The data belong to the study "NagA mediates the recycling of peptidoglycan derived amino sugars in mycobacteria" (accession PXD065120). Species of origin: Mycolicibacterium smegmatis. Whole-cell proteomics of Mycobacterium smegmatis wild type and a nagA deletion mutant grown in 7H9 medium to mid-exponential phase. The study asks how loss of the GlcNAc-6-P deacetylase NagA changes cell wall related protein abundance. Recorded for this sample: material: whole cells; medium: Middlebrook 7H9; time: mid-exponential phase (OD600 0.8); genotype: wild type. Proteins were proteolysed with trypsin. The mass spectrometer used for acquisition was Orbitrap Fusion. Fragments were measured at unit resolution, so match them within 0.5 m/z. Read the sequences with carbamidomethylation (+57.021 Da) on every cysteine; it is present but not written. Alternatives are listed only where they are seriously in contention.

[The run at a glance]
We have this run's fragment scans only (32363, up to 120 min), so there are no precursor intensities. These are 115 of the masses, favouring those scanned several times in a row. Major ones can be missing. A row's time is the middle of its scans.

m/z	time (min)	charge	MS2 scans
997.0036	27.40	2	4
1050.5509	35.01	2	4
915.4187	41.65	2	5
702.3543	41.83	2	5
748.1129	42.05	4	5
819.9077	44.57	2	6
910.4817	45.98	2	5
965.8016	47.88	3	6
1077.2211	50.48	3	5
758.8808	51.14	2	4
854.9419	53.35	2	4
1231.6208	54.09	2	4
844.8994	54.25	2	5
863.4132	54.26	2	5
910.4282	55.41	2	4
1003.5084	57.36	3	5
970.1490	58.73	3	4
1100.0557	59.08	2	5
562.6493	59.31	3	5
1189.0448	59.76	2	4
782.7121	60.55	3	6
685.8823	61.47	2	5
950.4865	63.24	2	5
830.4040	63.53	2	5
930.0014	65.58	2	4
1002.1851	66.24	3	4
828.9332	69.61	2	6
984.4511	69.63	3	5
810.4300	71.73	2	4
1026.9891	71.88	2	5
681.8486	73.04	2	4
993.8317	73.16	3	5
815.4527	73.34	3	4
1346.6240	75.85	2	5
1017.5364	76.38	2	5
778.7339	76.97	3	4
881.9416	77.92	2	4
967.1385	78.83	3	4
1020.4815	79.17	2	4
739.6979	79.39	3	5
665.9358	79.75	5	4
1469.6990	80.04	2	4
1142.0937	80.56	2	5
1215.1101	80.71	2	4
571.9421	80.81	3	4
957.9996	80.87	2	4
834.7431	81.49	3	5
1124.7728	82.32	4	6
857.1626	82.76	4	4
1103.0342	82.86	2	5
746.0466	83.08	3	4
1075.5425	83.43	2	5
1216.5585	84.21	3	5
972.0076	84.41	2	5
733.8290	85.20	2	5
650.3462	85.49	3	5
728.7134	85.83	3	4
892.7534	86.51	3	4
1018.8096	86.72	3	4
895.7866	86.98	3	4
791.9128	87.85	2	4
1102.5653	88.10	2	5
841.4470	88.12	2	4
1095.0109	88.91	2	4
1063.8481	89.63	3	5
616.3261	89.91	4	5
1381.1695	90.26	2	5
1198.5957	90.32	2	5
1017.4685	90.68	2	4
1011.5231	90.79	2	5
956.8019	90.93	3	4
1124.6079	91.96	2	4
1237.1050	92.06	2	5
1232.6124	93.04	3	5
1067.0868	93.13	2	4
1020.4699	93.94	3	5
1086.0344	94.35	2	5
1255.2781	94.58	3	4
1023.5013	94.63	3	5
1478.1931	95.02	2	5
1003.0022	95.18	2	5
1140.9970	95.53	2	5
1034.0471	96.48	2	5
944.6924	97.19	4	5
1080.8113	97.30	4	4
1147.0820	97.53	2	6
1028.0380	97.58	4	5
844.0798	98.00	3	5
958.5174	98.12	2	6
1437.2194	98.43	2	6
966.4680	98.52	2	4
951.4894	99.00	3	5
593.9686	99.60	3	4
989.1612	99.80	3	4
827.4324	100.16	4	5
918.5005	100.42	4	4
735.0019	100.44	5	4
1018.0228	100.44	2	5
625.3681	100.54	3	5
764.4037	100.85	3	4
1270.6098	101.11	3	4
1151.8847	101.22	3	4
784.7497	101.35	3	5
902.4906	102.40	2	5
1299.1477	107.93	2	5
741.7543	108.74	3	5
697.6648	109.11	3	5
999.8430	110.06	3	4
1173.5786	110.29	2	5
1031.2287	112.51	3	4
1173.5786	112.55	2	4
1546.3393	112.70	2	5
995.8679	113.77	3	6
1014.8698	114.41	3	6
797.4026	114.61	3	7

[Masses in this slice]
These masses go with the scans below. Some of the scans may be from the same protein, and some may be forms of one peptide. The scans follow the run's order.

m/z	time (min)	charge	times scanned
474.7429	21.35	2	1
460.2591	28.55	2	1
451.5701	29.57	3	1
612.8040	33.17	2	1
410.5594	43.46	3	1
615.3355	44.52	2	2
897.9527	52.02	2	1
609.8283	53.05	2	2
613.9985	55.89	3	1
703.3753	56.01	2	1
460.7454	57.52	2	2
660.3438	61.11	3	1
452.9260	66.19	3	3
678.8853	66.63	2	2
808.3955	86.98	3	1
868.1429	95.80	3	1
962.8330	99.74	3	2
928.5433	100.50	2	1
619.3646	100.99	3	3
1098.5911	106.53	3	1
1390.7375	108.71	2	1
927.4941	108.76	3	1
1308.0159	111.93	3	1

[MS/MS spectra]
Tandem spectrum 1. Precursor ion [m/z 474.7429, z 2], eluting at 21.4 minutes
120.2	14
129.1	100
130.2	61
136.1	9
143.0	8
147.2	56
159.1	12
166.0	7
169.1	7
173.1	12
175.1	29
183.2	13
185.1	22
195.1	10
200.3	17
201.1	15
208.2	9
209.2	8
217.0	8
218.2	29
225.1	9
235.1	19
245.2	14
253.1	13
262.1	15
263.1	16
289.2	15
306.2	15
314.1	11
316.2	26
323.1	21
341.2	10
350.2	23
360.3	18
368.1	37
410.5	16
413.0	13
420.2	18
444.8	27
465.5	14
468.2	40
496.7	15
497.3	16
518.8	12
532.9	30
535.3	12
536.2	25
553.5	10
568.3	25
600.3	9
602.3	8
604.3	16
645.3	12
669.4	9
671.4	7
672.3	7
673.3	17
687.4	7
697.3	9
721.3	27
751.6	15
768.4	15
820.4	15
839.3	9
Match: KVWDSADK
Certainty: 99%
Peak labels: 129.1 y1-H2O | 147.2 y1 | 159.1 imm. W | 200.3 a2 | 245.2 y2-NH3 | 262.1 y2 | 316.2 y3-NH3 | 420.2 y4 | 535.3 y5 | 687.4 b6 | 721.3 y6 | 820.4 y7

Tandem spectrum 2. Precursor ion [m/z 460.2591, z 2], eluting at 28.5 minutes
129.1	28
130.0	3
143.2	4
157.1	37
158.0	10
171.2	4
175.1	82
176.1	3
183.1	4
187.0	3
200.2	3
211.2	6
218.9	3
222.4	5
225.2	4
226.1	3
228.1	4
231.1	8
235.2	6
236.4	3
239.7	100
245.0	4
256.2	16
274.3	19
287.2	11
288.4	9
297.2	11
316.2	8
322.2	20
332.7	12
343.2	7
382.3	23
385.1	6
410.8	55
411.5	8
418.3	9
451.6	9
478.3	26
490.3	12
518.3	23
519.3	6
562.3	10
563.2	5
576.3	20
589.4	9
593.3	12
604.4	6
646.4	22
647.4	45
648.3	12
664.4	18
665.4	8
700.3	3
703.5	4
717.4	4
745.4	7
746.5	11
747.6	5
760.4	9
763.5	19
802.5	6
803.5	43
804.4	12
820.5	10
Match: VGVADFRR
Certainty: 99%
Peak labels: 129.1 a2 | 157.1 b2 | 175.1 y1 | 228.1 a3 | 256.2 b3 | 297.2 y4^2 | 332.7 y5^2 | 382.3 y6^2 | 410.8 y7^2 | 478.3 y3 | 576.3 y4-NH3 | 589.4 b6 | 593.3 y4 | 647.4 y5-NH3 | 648.3 y5-NH3+i | 664.4 y5 | 665.4 y5+i | 717.4 a7 | 763.5 y6 | 820.5 y7

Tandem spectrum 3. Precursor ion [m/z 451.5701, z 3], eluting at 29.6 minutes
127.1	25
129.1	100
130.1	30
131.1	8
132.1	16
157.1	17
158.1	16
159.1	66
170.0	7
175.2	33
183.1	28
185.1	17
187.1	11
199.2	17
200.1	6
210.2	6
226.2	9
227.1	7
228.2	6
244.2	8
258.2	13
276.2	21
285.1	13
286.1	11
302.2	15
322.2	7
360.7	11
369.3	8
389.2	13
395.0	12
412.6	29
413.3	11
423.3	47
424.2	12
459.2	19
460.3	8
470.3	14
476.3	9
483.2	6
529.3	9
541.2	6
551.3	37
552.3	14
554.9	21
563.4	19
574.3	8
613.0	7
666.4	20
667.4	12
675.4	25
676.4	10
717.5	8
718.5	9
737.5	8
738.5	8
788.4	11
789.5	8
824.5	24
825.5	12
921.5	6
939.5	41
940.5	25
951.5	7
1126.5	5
Relative to scan 1, the neutral mass is about 404.22 Da heavier. Shifted by that mass: that scan's y1 to 551.3 (y4 here), y2 to 666.4 (y5 here), y4 to 824.5 (y7 here), y5 to 939.5 (y8 here).
Match: KVWDSADKFTR
Certainty: 99%
Peak labels: 159.1 imm. W | 175.2 y1 | 210.2 b2-H2O | 228.2 b2 | 258.2 y2-H2O | 276.2 y2 | 369.3 y6^2 | 412.6 y7^2 | 423.3 y3 | 424.2 y3+i | 470.3 y8^2 | 529.3 b4 | 551.3 y4 | 552.3 y4+i | 563.4 y9^2 | 613.0 y10^2 | 666.4 y5 | 737.5 y6 | 824.5 y7 | 825.5 y7+i | 921.5 y8-H2O | 939.5 y8 | 940.5 y8+i

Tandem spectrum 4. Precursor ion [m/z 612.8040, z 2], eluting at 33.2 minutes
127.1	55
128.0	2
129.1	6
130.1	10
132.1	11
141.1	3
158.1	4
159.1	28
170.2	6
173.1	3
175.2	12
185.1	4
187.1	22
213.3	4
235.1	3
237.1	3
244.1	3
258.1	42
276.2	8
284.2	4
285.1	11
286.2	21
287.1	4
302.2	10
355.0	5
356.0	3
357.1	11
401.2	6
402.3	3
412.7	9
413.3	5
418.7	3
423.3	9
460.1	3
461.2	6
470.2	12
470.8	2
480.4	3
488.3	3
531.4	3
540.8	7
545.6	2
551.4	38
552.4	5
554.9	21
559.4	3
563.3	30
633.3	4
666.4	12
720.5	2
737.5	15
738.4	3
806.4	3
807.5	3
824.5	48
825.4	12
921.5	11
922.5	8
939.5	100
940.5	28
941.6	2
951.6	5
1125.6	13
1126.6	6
Against scan 3, this peptide measures about 128.10 Da lighter. The peaks in common include scan 3's y3, y4, y5, y6, y7, y7^2, y8 and y9^2. Moved by the same mass: scan 3's b4 to 401.2 (b3 here).
Match: VWDSADKFTR
Certainty: 99%
Peak labels: 158.1 y1-NH3 | 159.1 imm. W | 175.2 y1 | 258.1 a2 | 276.2 y2 | 286.2 b2 | 401.2 b3 | 412.7 y7^2 | 423.3 y3 | 470.2 b4-H2O or y8^2 | 488.3 b4 | 531.4 a5 | 551.4 y4 | 552.4 y4+i | 559.4 b5 | 563.3 y9^2 | 666.4 y5 | 720.5 y6-NH3 | 737.5 y6 | 738.4 y6+i | 806.4 y7-H2O | 824.5 y7 | 825.4 y7+i | 921.5 y8-H2O or a8 | 939.5 y8 | 940.5 y8+i | 1125.6 y9 | 1126.6 y9+i

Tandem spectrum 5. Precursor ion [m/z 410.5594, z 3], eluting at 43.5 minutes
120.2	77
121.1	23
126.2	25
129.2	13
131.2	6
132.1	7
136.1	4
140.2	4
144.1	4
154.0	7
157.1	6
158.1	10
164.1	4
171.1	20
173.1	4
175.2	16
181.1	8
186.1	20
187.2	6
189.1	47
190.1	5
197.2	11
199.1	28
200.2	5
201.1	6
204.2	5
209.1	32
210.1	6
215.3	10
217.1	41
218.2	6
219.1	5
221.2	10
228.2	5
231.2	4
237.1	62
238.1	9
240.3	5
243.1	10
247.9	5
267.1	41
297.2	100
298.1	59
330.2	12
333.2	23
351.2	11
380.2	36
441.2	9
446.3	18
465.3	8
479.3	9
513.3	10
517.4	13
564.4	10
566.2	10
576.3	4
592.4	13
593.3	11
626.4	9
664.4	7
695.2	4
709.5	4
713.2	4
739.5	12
Match: HVTVEFALGTR
Certainty: 98%
Peak labels: 120.2 imm. F | 158.1 y1-NH3 | 175.2 y1 | 209.1 a2 | 237.1 b2 | 333.2 y3 | 446.3 y4 | 517.4 y5 | 566.2 b5 | 664.4 y6

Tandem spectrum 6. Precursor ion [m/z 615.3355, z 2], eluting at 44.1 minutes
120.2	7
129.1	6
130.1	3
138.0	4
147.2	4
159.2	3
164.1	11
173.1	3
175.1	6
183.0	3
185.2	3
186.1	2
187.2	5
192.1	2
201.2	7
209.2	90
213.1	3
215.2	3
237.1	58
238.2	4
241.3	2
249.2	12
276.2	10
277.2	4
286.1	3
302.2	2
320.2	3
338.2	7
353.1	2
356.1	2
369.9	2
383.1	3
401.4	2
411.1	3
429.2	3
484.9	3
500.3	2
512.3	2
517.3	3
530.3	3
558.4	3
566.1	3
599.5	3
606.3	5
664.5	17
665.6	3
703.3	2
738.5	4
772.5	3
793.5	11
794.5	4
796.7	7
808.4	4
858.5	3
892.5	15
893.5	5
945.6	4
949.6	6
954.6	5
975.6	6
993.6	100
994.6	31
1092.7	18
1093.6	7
The same neutral mass as scan 5, at another charge. Shared peaks include that scan's b2, y1, y5 and y6.
Match: HVTVEFALGTR
Certainty: 99%
Peak labels: 120.2 imm. F | 175.1 y1 | 209.2 a2 | 237.1 b2 | 276.2 y2 | 320.2 b3-H2O | 338.2 b3 | 500.3 y5-NH3 | 517.3 y5 | 664.5 y6 | 665.6 y6+i | 793.5 y7 | 794.5 y7+i | 892.5 y8 | 893.5 y8+i | 954.6 b9 | 975.6 y9-H2O | 993.6 y9 | 994.6 y9+i | 1092.7 y10 | 1093.6 y10+i

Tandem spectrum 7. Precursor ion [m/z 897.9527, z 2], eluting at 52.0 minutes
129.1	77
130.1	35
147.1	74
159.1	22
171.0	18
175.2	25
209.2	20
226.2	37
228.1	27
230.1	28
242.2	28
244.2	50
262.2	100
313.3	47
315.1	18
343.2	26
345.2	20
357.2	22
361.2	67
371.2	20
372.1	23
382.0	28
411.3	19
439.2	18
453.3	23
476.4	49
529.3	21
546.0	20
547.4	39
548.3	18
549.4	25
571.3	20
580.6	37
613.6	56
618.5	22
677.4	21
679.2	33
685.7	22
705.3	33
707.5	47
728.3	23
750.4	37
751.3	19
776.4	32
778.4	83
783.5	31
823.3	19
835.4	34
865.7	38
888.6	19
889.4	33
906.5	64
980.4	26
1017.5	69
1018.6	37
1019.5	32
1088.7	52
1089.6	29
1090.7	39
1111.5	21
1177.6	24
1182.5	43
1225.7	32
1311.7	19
Match: GGDLGGLHAGALASAADVDK
Certainty: 99%
Peak labels: 129.1 y1-H2O | 147.1 y1 | 230.1 b3 | 262.2 y2 | 315.1 a4 | 343.2 b4 | 361.2 y3 | 372.1 a5 | 382.0 b5-H2O | 439.2 b6-H2O | 476.4 y4 | 529.3 y5-H2O | 546.0 b13^2 | 547.4 y5 | 548.3 y5+i | 613.6 y13^2 | 618.5 y6 | 705.3 y7 | 707.5 b8 | 776.4 y8 | 778.4 b9 | 783.5 y17^2 | 835.4 b10 | 906.5 b11 | 1017.5 y11 | 1018.6 y11+i | 1088.7 y12 | 1089.6 y12+i | 1090.7 b13 | 1177.6 b14 | 1225.7 y13

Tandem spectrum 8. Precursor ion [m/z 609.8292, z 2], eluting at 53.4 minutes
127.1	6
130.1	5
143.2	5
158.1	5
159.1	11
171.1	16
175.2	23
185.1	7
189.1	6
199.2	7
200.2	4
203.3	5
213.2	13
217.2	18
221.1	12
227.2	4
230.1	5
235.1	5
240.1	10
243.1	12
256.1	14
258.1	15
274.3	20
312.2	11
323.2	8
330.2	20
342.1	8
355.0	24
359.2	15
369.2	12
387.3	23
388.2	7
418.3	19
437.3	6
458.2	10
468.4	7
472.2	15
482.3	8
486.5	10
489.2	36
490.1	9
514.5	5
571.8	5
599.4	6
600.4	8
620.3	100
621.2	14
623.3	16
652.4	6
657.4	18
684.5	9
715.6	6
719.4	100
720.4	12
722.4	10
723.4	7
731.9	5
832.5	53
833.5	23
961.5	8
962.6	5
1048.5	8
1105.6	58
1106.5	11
Match: IGSELVMAATAR
Certainty: 99%
Peak labels: 143.2 a2 | 158.1 y1-NH3 | 171.1 b2 | 175.2 y1 | 230.1 a3 | 240.1 b3-H2O | 258.1 b3 | 330.2 y3-NH3 | 359.2 a4 | 369.2 b4-H2O | 387.3 b4 | 388.2 b4+i | 418.3 y4 | 482.3 b5-H2O | 489.2 y5 | 490.1 y5+i | 599.4 b6 | 620.3 y6 | 621.2 y6+i | 719.4 y7 | 720.4 y7+i | 832.5 y8 | 833.5 y8+i | 961.5 y9 | 962.6 y9+i | 1048.5 y10 | 1105.6 y11 | 1106.5 y11+i

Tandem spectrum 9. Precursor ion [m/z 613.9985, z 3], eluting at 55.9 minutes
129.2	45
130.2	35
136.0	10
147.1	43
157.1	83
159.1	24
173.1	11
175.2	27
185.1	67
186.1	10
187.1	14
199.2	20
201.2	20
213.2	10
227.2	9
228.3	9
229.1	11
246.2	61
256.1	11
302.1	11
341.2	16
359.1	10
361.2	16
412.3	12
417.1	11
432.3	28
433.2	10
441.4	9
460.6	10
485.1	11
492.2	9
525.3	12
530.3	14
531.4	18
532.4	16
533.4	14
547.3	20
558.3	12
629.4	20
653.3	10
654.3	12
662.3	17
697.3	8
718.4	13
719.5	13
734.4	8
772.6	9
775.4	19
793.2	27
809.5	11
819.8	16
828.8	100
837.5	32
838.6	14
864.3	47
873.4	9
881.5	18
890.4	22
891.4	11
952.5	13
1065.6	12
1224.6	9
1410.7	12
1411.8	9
Match: LAAIRPSQIDLDDADVK
Certainty: 99%
Peak labels: 129.2 y1-H2O | 147.1 y1 | 157.1 a2 | 185.1 b2 | 228.3 a3 or y2-H2O | 229.1 y2-NH3 | 246.2 y2 | 256.1 b3 | 341.2 a4 | 361.2 y3 | 432.3 y4 | 433.2 y4+i | 525.3 b5 | 530.3 y5-NH3 | 547.3 y5 | 662.3 y6 | 775.4 y7 | 793.2 y14^2 | 828.8 y15^2 | 837.5 b8 | 838.6 b8+i | 864.3 y16^2 | 873.4 y8-NH3 | 890.4 y8 | 891.4 y8+i | 1065.6 b10

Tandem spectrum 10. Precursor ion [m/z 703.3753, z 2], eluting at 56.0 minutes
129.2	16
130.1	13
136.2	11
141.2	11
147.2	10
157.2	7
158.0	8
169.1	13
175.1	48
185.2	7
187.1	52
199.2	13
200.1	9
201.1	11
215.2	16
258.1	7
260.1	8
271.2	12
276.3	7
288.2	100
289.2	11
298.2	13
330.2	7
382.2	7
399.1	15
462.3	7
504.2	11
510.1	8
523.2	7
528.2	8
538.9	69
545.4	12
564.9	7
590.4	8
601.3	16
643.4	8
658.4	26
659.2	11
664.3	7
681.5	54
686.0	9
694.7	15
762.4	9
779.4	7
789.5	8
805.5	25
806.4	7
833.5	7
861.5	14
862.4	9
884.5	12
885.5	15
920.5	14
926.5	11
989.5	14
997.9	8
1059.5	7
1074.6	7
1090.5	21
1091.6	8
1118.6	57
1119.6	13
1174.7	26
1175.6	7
Match: TLDRDFIQEIR
Certainty: 99%
Peak labels: 157.2 y1-H2O | 158.0 y1-NH3 | 175.1 y1 | 187.1 a2 | 215.2 b2 | 271.2 y2-NH3 | 288.2 y2 | 330.2 b3 | 399.1 y3-H2O | 538.9 y8^2 | 545.4 y4 | 601.3 b5 | 658.4 y5 | 659.2 y5+i | 694.7 prec-H2O^2 | 805.5 y6 | 806.4 y6+i | 833.5 a7 | 861.5 b7 | 862.4 b7+i | 920.5 y7 | 989.5 b8 | 1059.5 y8-NH3 | 1090.5 a9 | 1118.6 b9 | 1119.6 b9+i | 1174.7 y9-NH3 | 1175.6 y9-NH3+i

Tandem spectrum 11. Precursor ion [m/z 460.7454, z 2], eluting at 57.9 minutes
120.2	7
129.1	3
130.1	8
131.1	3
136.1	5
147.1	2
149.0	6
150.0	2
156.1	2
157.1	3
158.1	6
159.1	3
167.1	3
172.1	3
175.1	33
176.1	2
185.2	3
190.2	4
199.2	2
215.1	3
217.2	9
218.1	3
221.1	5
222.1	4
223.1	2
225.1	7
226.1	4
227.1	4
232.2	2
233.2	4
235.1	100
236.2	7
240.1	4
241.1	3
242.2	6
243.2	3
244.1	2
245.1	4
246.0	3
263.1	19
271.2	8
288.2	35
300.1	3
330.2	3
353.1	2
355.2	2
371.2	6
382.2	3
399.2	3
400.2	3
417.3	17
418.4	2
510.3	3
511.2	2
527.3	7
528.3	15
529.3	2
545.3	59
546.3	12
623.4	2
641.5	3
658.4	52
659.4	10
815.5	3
Relative to scan 10, the neutral mass is about 485.26 Da lighter. The peaks in common include scan 10's y1, y2, y4 and y5.
Match: DFIQEIR
Certainty: 99%
Peak labels: 120.2 imm. F | 157.1 y1-H2O | 158.1 y1-NH3 | 175.1 y1 | 235.1 a2 | 245.1 b2-H2O | 263.1 b2 | 271.2 y2-NH3 | 288.2 y2 | 400.2 y3-NH3 | 417.3 y3 | 418.4 y3+i | 527.3 y4-H2O | 528.3 y4-NH3 | 529.3 y4-NH3+i | 545.3 y4 | 546.3 y4+i | 658.4 y5 | 659.4 y5+i

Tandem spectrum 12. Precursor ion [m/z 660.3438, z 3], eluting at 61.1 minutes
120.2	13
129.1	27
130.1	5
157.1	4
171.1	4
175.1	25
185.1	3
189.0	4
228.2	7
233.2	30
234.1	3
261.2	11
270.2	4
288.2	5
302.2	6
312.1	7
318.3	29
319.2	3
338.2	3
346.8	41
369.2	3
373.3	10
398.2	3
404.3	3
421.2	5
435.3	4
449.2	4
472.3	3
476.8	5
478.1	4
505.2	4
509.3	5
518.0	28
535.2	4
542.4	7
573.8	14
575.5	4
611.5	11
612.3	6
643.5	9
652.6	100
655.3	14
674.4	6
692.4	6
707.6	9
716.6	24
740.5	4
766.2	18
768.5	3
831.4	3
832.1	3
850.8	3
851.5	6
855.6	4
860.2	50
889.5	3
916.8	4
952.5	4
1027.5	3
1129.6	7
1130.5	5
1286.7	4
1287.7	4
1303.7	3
Match: FLGMVKPGDQVDFRVDR
Certainty: 99%
Peak labels: 120.2 imm. F | 157.1 y1-H2O | 175.1 y1 | 233.2 a2 | 261.2 b2 | 318.3 b3 | 346.8 y5^2 | 404.3 y6^2 | 449.2 b4 | 518.0 y8^2 | 573.8 y15^3 | 575.5 y9^2 | 611.5 y16^3 | 643.5 y11-H2O^2 | 652.6 y11^2 | 674.4 y5-H2O | 692.4 y5 | 707.6 y12-H2O^2 | 716.6 y12^2 | 766.2 y13^2 | 831.4 y14^2 | 860.2 y15^2 | 889.5 y7-NH3 | 916.8 y16^2 | 1287.7 b12 | 1303.7 y11

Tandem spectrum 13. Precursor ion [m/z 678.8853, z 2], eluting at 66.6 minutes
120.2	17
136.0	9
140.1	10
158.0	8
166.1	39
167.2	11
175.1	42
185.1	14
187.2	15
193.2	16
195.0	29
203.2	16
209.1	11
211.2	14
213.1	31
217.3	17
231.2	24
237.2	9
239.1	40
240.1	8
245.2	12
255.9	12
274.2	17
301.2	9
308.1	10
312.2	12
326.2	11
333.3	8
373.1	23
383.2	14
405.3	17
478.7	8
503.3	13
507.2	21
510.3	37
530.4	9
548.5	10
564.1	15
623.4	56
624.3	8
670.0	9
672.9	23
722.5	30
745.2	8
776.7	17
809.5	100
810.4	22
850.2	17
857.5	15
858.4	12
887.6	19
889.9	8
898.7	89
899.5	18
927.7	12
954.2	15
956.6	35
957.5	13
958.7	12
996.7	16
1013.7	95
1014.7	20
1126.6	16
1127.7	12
Match: ETLGFSVLHVVR
Certainty: 99%
Peak labels: 120.2 imm. F | 158.0 y1-NH3 | 175.1 y1 | 203.2 a2 | 213.1 b2-H2O | 231.2 b2 | 274.2 y2 | 326.2 b3-H2O | 373.1 y3 or a4 | 383.2 b4-H2O | 405.3 y7^2 | 510.3 y4 | 530.4 b5-H2O | 548.5 b5 | 564.1 y10^2 | 623.4 y5 | 624.3 y5+i | 670.0 prec-H2O^2 | 722.5 y6 | 809.5 y7 | 810.4 y7+i | 956.6 y8 | 957.5 y8+i | 1013.7 y9 | 1014.7 y9+i | 1126.6 y10 | 1127.7 y10+i

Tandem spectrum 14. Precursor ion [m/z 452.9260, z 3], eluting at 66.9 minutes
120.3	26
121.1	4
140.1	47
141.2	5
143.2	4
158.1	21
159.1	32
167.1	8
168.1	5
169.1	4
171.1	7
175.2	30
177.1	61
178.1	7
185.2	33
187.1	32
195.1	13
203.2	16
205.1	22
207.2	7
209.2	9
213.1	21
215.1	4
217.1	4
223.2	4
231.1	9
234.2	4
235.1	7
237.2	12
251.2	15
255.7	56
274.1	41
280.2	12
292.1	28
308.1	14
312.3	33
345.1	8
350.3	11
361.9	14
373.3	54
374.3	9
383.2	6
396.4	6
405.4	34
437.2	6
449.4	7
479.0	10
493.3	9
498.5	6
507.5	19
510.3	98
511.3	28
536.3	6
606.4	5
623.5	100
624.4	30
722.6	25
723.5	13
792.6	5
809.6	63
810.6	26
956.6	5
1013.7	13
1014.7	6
The same neutral mass as scan 13, at another charge and at about the same time. Recurring here: that scan's y2, y4, y5, y6, y7, y7^2, y8 and y9.
Match: ETLGFSVLHVVR
Certainty: 99%
Peak labels: 120.3 imm. F | 158.1 y1-NH3 | 175.2 y1 | 187.1 y3^2 | 203.2 a2 | 213.1 b2-H2O | 231.1 b2 | 255.7 y4^2 | 274.1 y2 | 312.3 y5^2 | 361.9 y6^2 | 373.3 y3 | 374.3 y3+i | 383.2 b4-H2O | 396.4 y7-H2O^2 | 405.4 y7^2 | 479.0 y8^2 | 507.5 y9^2 | 510.3 y4 | 511.3 y4+i | 606.4 y5-NH3 | 623.5 y5 | 624.4 y5+i | 722.6 y6 | 723.5 y6+i | 792.6 y7-NH3 | 809.6 y7 | 810.6 y7+i | 956.6 y8 | 1013.7 y9 | 1014.7 y9+i

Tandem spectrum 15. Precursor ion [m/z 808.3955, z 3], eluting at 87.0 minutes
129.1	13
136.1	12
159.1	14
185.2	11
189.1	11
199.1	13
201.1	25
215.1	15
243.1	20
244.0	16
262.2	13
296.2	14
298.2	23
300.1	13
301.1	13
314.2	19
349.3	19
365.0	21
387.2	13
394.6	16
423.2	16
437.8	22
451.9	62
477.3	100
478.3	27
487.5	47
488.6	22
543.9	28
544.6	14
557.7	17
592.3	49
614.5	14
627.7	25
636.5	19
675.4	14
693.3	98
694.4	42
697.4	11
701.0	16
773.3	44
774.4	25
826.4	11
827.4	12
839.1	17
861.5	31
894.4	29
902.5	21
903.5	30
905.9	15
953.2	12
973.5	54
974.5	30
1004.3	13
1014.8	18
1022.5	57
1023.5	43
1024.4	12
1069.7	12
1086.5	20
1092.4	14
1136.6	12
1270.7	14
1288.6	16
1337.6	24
Match: M[Oxidation]RIDQIEALDSIESITDGASSR
Certainty: 99%
Peak labels: 262.2 y2 | 349.3 y3 | 387.2 b6^2 | 451.9 b7^2 | 477.3 y5 | 478.3 y5+i | 487.5 b8^2 | 543.9 b9^2 | 592.3 y6 | 675.4 y7-H2O | 693.3 y7 | 694.4 y7+i | 773.3 b6 | 774.4 b6+i | 902.5 b7 | 973.5 b8 | 974.5 b8+i | 1004.3 y19^2 | 1022.5 y10 | 1023.5 y10+i | 1086.5 b9 | 1270.7 b11-H2O | 1288.6 b11 | 1337.6 y13

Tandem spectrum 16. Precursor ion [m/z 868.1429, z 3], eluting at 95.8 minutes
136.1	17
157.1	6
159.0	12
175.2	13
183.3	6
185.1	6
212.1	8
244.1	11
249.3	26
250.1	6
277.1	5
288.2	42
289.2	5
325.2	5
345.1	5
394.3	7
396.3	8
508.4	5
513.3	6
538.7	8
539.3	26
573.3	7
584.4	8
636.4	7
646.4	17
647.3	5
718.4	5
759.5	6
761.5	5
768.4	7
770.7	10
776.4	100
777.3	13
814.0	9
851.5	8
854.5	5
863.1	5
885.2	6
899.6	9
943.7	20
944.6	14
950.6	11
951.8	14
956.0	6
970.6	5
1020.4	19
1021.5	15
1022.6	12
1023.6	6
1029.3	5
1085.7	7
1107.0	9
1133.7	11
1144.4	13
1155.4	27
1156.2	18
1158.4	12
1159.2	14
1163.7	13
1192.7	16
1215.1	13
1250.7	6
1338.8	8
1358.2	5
Compared with scan 10, this peptide measures about 1196.67 Da heavier. Shared peaks include scan 10's y1, y2 and y8^2.
Match: YIPNLVPRPFTLDRDFIQEIR
Certainty: 90%
Peak labels: 136.1 imm. Y | 157.1 y1-H2O | 175.2 y1 | 249.3 a2 | 277.1 b2 | 288.2 y2 | 539.3 y8^2 | 573.3 a5 | 584.4 b5-NH3 | 776.4 y19^3 | 814.0 y20^3 | 899.6 b15^2 | 951.8 y15^2 | 1158.4 b19^2 | 1163.7 y19^2 | 1215.1 b20^2

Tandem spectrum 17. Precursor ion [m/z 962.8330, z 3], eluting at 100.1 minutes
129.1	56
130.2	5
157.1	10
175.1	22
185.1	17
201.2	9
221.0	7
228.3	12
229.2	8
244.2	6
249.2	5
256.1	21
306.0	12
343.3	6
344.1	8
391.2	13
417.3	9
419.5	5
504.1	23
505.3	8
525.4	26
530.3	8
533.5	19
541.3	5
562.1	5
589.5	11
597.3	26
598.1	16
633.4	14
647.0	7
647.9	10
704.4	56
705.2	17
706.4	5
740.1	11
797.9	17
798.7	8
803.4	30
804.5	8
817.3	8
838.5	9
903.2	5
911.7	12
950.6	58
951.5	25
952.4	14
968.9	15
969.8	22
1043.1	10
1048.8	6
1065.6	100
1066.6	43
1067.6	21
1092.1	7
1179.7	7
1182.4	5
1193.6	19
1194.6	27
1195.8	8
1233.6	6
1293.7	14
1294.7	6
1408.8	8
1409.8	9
Compared with scan 9, the neutral mass is about 1046.50 Da heavier. The peaks in common include that scan's b2, b3 and b5. Shifted by that mass: scan 9's y1 to 1193.6 (y10 here).
Match: LAAIRPSQIDLDDADVKDFVAEISER
Certainty: 99%
Peak labels: 157.1 a2 or y1-H2O | 175.1 y1 | 185.1 b2 | 256.1 b3 | 391.2 y3 | 419.5 b8^2 | 504.1 y4 | 505.3 y4+i | 525.4 b5 | 533.5 b10^2 or y9^2 | 597.3 y10^2 | 633.4 y5 | 704.4 y6 | 705.2 y6+i | 740.1 y13^2 | 797.9 b15^2 or y14^2 | 803.4 y7 | 804.5 y7+i | 838.5 b16-H2O^2 | 911.7 b17^2 or y16^2 | 950.6 y8 or b9 | 968.9 y17^2 or b18^2 | 1065.6 b10 or y9 | 1092.1 b20^2 | 1193.6 y10 | 1293.7 b12 | 1294.7 b12+i | 1408.8 b13

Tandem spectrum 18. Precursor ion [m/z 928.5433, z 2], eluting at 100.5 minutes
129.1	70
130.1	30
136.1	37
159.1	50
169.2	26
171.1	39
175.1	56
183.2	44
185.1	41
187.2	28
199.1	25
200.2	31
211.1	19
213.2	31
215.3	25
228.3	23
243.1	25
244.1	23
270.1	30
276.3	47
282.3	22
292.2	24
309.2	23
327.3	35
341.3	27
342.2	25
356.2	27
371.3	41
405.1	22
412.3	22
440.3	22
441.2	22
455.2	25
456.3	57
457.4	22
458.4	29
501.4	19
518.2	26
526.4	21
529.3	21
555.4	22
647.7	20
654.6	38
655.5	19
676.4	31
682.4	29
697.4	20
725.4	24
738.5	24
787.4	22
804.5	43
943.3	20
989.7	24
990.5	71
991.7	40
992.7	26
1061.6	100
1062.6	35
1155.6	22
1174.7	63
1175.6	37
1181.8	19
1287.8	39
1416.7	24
Match: KVVIELLAWQFASPVR
Certainty: 99%
Peak labels: 159.1 imm. W | 175.1 y1 | 200.2 a2 | 211.1 b2-NH3 | 228.3 b2 | 309.2 b3-H2O | 327.3 b3 | 371.3 y3 | 412.3 a4 | 440.3 b4 or y4-H2O | 458.4 y4 | 529.3 y5 | 676.4 y6 | 682.4 b6 | 787.4 y7-NH3 | 804.5 y7 | 990.5 y8 | 991.7 y8+i | 1061.6 y9 | 1062.6 y9+i | 1174.7 y10 | 1175.6 y10+i | 1287.8 y11 | 1416.7 y12

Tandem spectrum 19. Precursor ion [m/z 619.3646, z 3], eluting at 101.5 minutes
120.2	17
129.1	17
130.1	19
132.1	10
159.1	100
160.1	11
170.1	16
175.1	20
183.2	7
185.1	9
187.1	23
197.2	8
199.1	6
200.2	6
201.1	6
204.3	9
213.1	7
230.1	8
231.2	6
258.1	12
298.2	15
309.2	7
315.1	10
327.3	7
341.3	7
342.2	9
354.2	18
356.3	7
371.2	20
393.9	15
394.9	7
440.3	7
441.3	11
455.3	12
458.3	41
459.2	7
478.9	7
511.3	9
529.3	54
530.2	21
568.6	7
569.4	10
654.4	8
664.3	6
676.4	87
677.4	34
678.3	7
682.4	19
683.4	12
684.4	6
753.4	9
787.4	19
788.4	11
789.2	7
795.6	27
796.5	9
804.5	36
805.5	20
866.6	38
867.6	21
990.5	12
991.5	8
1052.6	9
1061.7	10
The same neutral mass as scan 18, at another charge. The peaks in common include that scan's y1, y3, y4, y5, y6, y7, y8 and y9.
Match: KVVIELLAWQFASPVR
Certainty: 99%
Peak labels: 120.2 imm. F | 159.1 imm. W | 175.1 y1 | 309.2 b3-H2O | 327.3 b3 | 342.2 b6^2 | 354.2 y3-NH3 | 371.2 y3 | 440.3 b4 | 441.3 y4-NH3 | 458.3 y4 | 459.2 y4+i | 511.3 y5-H2O | 529.3 y5 | 530.2 y5+i | 569.4 b5 | 676.4 y6 | 677.4 y6+i | 682.4 b6 | 795.6 b7 | 796.5 b7+i | 804.5 y7 | 805.5 y7+i | 866.6 b8 | 867.6 b8+i | 990.5 y8 | 991.5 y8+i | 1052.6 b9 | 1061.7 y9

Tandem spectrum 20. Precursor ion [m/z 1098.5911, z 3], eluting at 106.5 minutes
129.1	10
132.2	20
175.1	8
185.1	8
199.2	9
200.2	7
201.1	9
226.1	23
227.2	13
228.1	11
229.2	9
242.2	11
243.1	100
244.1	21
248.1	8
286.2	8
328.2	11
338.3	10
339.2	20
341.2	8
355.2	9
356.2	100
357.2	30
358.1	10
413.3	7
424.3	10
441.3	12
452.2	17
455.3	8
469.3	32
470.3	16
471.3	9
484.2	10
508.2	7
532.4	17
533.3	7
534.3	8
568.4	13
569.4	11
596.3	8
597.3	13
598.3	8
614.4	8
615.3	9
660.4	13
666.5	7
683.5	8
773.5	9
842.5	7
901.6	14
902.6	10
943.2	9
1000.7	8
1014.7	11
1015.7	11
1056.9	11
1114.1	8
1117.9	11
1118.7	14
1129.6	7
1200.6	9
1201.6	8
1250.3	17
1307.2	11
Match: NQLLVDLGSELNLGAIDGAAEADLGALKGQVTK
Certainty: 90%
Peak labels: 129.1 y1-H2O | 226.1 b2-NH3 | 243.1 b2 | 248.1 y2 | 328.2 a3 | 338.3 b3-H2O | 339.2 b3-NH3 | 356.2 b3 | 357.2 b3+i | 441.3 a4 | 452.2 b4-NH3 | 469.3 b4 | 532.4 y5 | 533.3 y5+i | 568.4 b5 | 660.4 y6 | 683.5 b6 | 773.5 y7 | 901.6 y9 | 902.6 y9+i | 943.2 y20^2 | 1014.7 y10 | 1056.9 y22^2 | 1129.6 y11

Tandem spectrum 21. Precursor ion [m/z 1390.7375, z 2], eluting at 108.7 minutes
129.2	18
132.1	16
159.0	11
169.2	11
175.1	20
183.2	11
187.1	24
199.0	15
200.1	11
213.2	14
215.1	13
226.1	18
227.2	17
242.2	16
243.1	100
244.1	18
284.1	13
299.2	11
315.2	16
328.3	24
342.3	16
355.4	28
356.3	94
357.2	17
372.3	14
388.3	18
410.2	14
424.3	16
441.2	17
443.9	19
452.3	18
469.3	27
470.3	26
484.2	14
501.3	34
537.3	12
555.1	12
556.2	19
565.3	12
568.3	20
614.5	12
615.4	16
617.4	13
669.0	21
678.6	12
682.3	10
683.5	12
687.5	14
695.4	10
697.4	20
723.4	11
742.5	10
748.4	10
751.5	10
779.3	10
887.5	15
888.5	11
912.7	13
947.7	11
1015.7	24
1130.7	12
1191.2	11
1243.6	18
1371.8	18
Against scan 20, this peptide measures about 513.29 Da lighter. Recurring here: scan 20's b2, b3, b4, b5 and b6. Moved by the same mass: that scan's y9 to 388.3 (y4 here), y10 to 501.3 (y5 here).
Match: NQLLVDLGSELNLGAIDGAAEADLGALK
Certainty: 99%
Peak labels: 129.2 y1-H2O | 215.1 a2 | 226.1 b2-NH3 | 242.2 y2-H2O | 243.1 b2 | 356.3 b3 | 357.2 b3+i | 388.3 y4 | 452.3 b4-NH3 | 469.3 b4 | 501.3 y5 | 568.3 b5 | 683.5 b6 | 687.5 y7 | 887.5 y9 | 1130.7 y12 | 1243.6 y13 | 1371.8 y15

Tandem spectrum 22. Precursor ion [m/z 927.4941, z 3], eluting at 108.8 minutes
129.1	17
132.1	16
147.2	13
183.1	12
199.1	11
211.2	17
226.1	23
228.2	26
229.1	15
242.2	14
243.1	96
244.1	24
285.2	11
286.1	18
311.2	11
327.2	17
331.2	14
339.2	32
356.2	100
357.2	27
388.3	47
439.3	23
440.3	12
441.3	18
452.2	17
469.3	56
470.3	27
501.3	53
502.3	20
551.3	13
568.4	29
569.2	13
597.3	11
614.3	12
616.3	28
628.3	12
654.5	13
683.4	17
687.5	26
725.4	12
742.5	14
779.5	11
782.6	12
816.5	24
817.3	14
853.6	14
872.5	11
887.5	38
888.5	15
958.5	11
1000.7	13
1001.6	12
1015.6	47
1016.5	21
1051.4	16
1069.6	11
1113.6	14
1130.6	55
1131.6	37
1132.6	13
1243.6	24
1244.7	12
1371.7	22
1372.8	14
The same neutral mass as scan 21, at another charge and at about the same time. Shared peaks include that scan's b6, y4, y5, y7, y9, y12, y13 and y15.
Match: NQLLVDLGSELNLGAIDGAAEADLGALK
Certainty: 99%
Peak labels: 129.1 y1-H2O | 147.2 y1 | 226.1 b2-NH3 | 242.2 y2-H2O | 243.1 b2 | 331.2 y3 | 339.2 b3-NH3 | 356.2 b3 | 357.2 b3+i | 388.3 y4 | 441.3 a4 | 452.2 b4-NH3 | 469.3 b4 | 501.3 y5 | 502.3 y5+i | 551.3 b5-NH3 | 568.4 b5 | 569.2 b5+i | 616.3 y6 | 683.4 b6 | 687.5 y7 | 779.5 b7-NH3 | 816.5 y8 | 817.3 y8+i | 853.6 b8 | 887.5 y9 | 888.5 y9+i | 958.5 y10 | 1015.6 y11 | 1016.5 y11+i | 1069.6 b10 | 1130.6 y12 | 1131.6 y12+i | 1243.6 y13 | 1244.7 y13+i | 1371.7 y15 | 1372.8 y15+i

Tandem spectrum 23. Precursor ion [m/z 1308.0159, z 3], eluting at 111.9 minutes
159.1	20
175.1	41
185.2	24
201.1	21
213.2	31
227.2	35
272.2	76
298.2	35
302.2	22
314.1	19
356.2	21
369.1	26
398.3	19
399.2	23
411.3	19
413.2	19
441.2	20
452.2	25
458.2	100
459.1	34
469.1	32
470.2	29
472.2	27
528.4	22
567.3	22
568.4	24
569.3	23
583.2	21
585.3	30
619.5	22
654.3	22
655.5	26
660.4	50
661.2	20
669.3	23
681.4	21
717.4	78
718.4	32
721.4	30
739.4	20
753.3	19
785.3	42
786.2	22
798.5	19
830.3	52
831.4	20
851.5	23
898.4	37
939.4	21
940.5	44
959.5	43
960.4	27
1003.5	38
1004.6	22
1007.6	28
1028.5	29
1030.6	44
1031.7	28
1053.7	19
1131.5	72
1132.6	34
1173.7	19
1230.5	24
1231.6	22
Match: LVLNQLGLSDVVTTPEAATDAELIDLVTAELGSDWPR
Certainty: 90%
Peak labels: 159.1 imm. W | 175.1 y1 | 185.2 a2 | 213.2 b2 | 272.2 y2 | 298.2 a3 | 441.2 y3-NH3 | 458.2 y3 | 459.1 y3+i | 568.4 b5 | 660.4 y5 | 661.2 y5+i | 681.4 b6 | 717.4 y6 | 718.4 y6+i | 721.4 b7-NH3 | 830.3 y7 | 831.4 y7+i | 851.5 b8 | 959.5 y8 | 960.4 y8+i | 1030.6 y9 | 1031.7 y9+i | 1053.7 b10 | 1131.5 y10 | 1132.6 y10+i | 1230.5 y11 | 1231.6 y11+i

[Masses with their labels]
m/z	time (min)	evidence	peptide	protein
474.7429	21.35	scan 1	KVWDSADK	Fatty acid synthase (I7GCU8)
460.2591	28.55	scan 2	VGVADFRR	Fatty acid synthase (I7GCU8)
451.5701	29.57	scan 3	KVWDSADKFTR	Fatty acid synthase (I7GCU8)
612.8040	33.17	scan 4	VWDSADKFTR	Fatty acid synthase (I7GCU8)
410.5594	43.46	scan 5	HVTVEFALGTR	Fatty acid synthase (I7GCU8)
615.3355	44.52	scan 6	HVTVEFALGTR	Fatty acid synthase (I7GCU8)
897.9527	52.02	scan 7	GGDLGGLHAGALASAADVDK	Fatty acid synthase (I7GCU8)
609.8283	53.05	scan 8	IGSELVMAATAR	Fatty acid synthase (I7GCU8)
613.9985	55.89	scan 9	LAAIRPSQIDLDDADVK	Fatty acid synthase (I7GCU8)
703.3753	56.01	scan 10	TLDRDFIQEIR	Fatty acid synthase (I7GCU8)
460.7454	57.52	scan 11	DFIQEIR	Fatty acid synthase (I7GCU8)
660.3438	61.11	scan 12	FLGMVKPGDQVDFRVDR	Fatty acid synthase (I7GCU8)
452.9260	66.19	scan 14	ETLGFSVLHVVR	Fatty acid synthase (I7GCU8)
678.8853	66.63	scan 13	ETLGFSVLHVVR	Fatty acid synthase (I7GCU8)
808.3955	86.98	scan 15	M[Oxidation]RIDQIEALDSIESITDGASSR	Fatty acid synthase (I7GCU8)
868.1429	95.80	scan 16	YIPNLVPRPFTLDRDFIQEIR	Fatty acid synthase (I7GCU8)
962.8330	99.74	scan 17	LAAIRPSQIDLDDADVKDFVAEISER	Fatty acid synthase (I7GCU8)
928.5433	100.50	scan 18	KVVIELLAWQFASPVR	Fatty acid synthase (I7GCU8)
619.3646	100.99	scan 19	KVVIELLAWQFASPVR	Fatty acid synthase (I7GCU8)
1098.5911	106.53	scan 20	NQLLVDLGSELNLGAIDGAAEADLGALKGQVTK	Fatty acid synthase (I7GCU8)
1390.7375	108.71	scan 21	NQLLVDLGSELNLGAIDGAAEADLGALK	Fatty acid synthase (I7GCU8)
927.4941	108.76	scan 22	NQLLVDLGSELNLGAIDGAAEADLGALK	Fatty acid synthase (I7GCU8)
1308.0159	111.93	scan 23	LVLNQLGLSDVVTTPEAATDAELIDLVTAELGSDWPR	Fatty acid synthase (I7GCU8)

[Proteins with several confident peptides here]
- Scans 1, 2, 3, 4, 5, 6, 7, 8, 9, 10, 11, 12, 13, 14, 15, 16, 17, 18, 19, 20, 21, 22 and 23: 19 peptides of Fatty acid synthase (MSMEI_4637, I7GCU8). These scans cover residues 1299-1315, 1331-1342, 1375-1397, 1500-1525, 1588-1595, 1614-1634, 1663-1678, 1809-1830, 1832-1864, 1915-1925, 1932-1951 and 2006-2042 of its 3089 residues.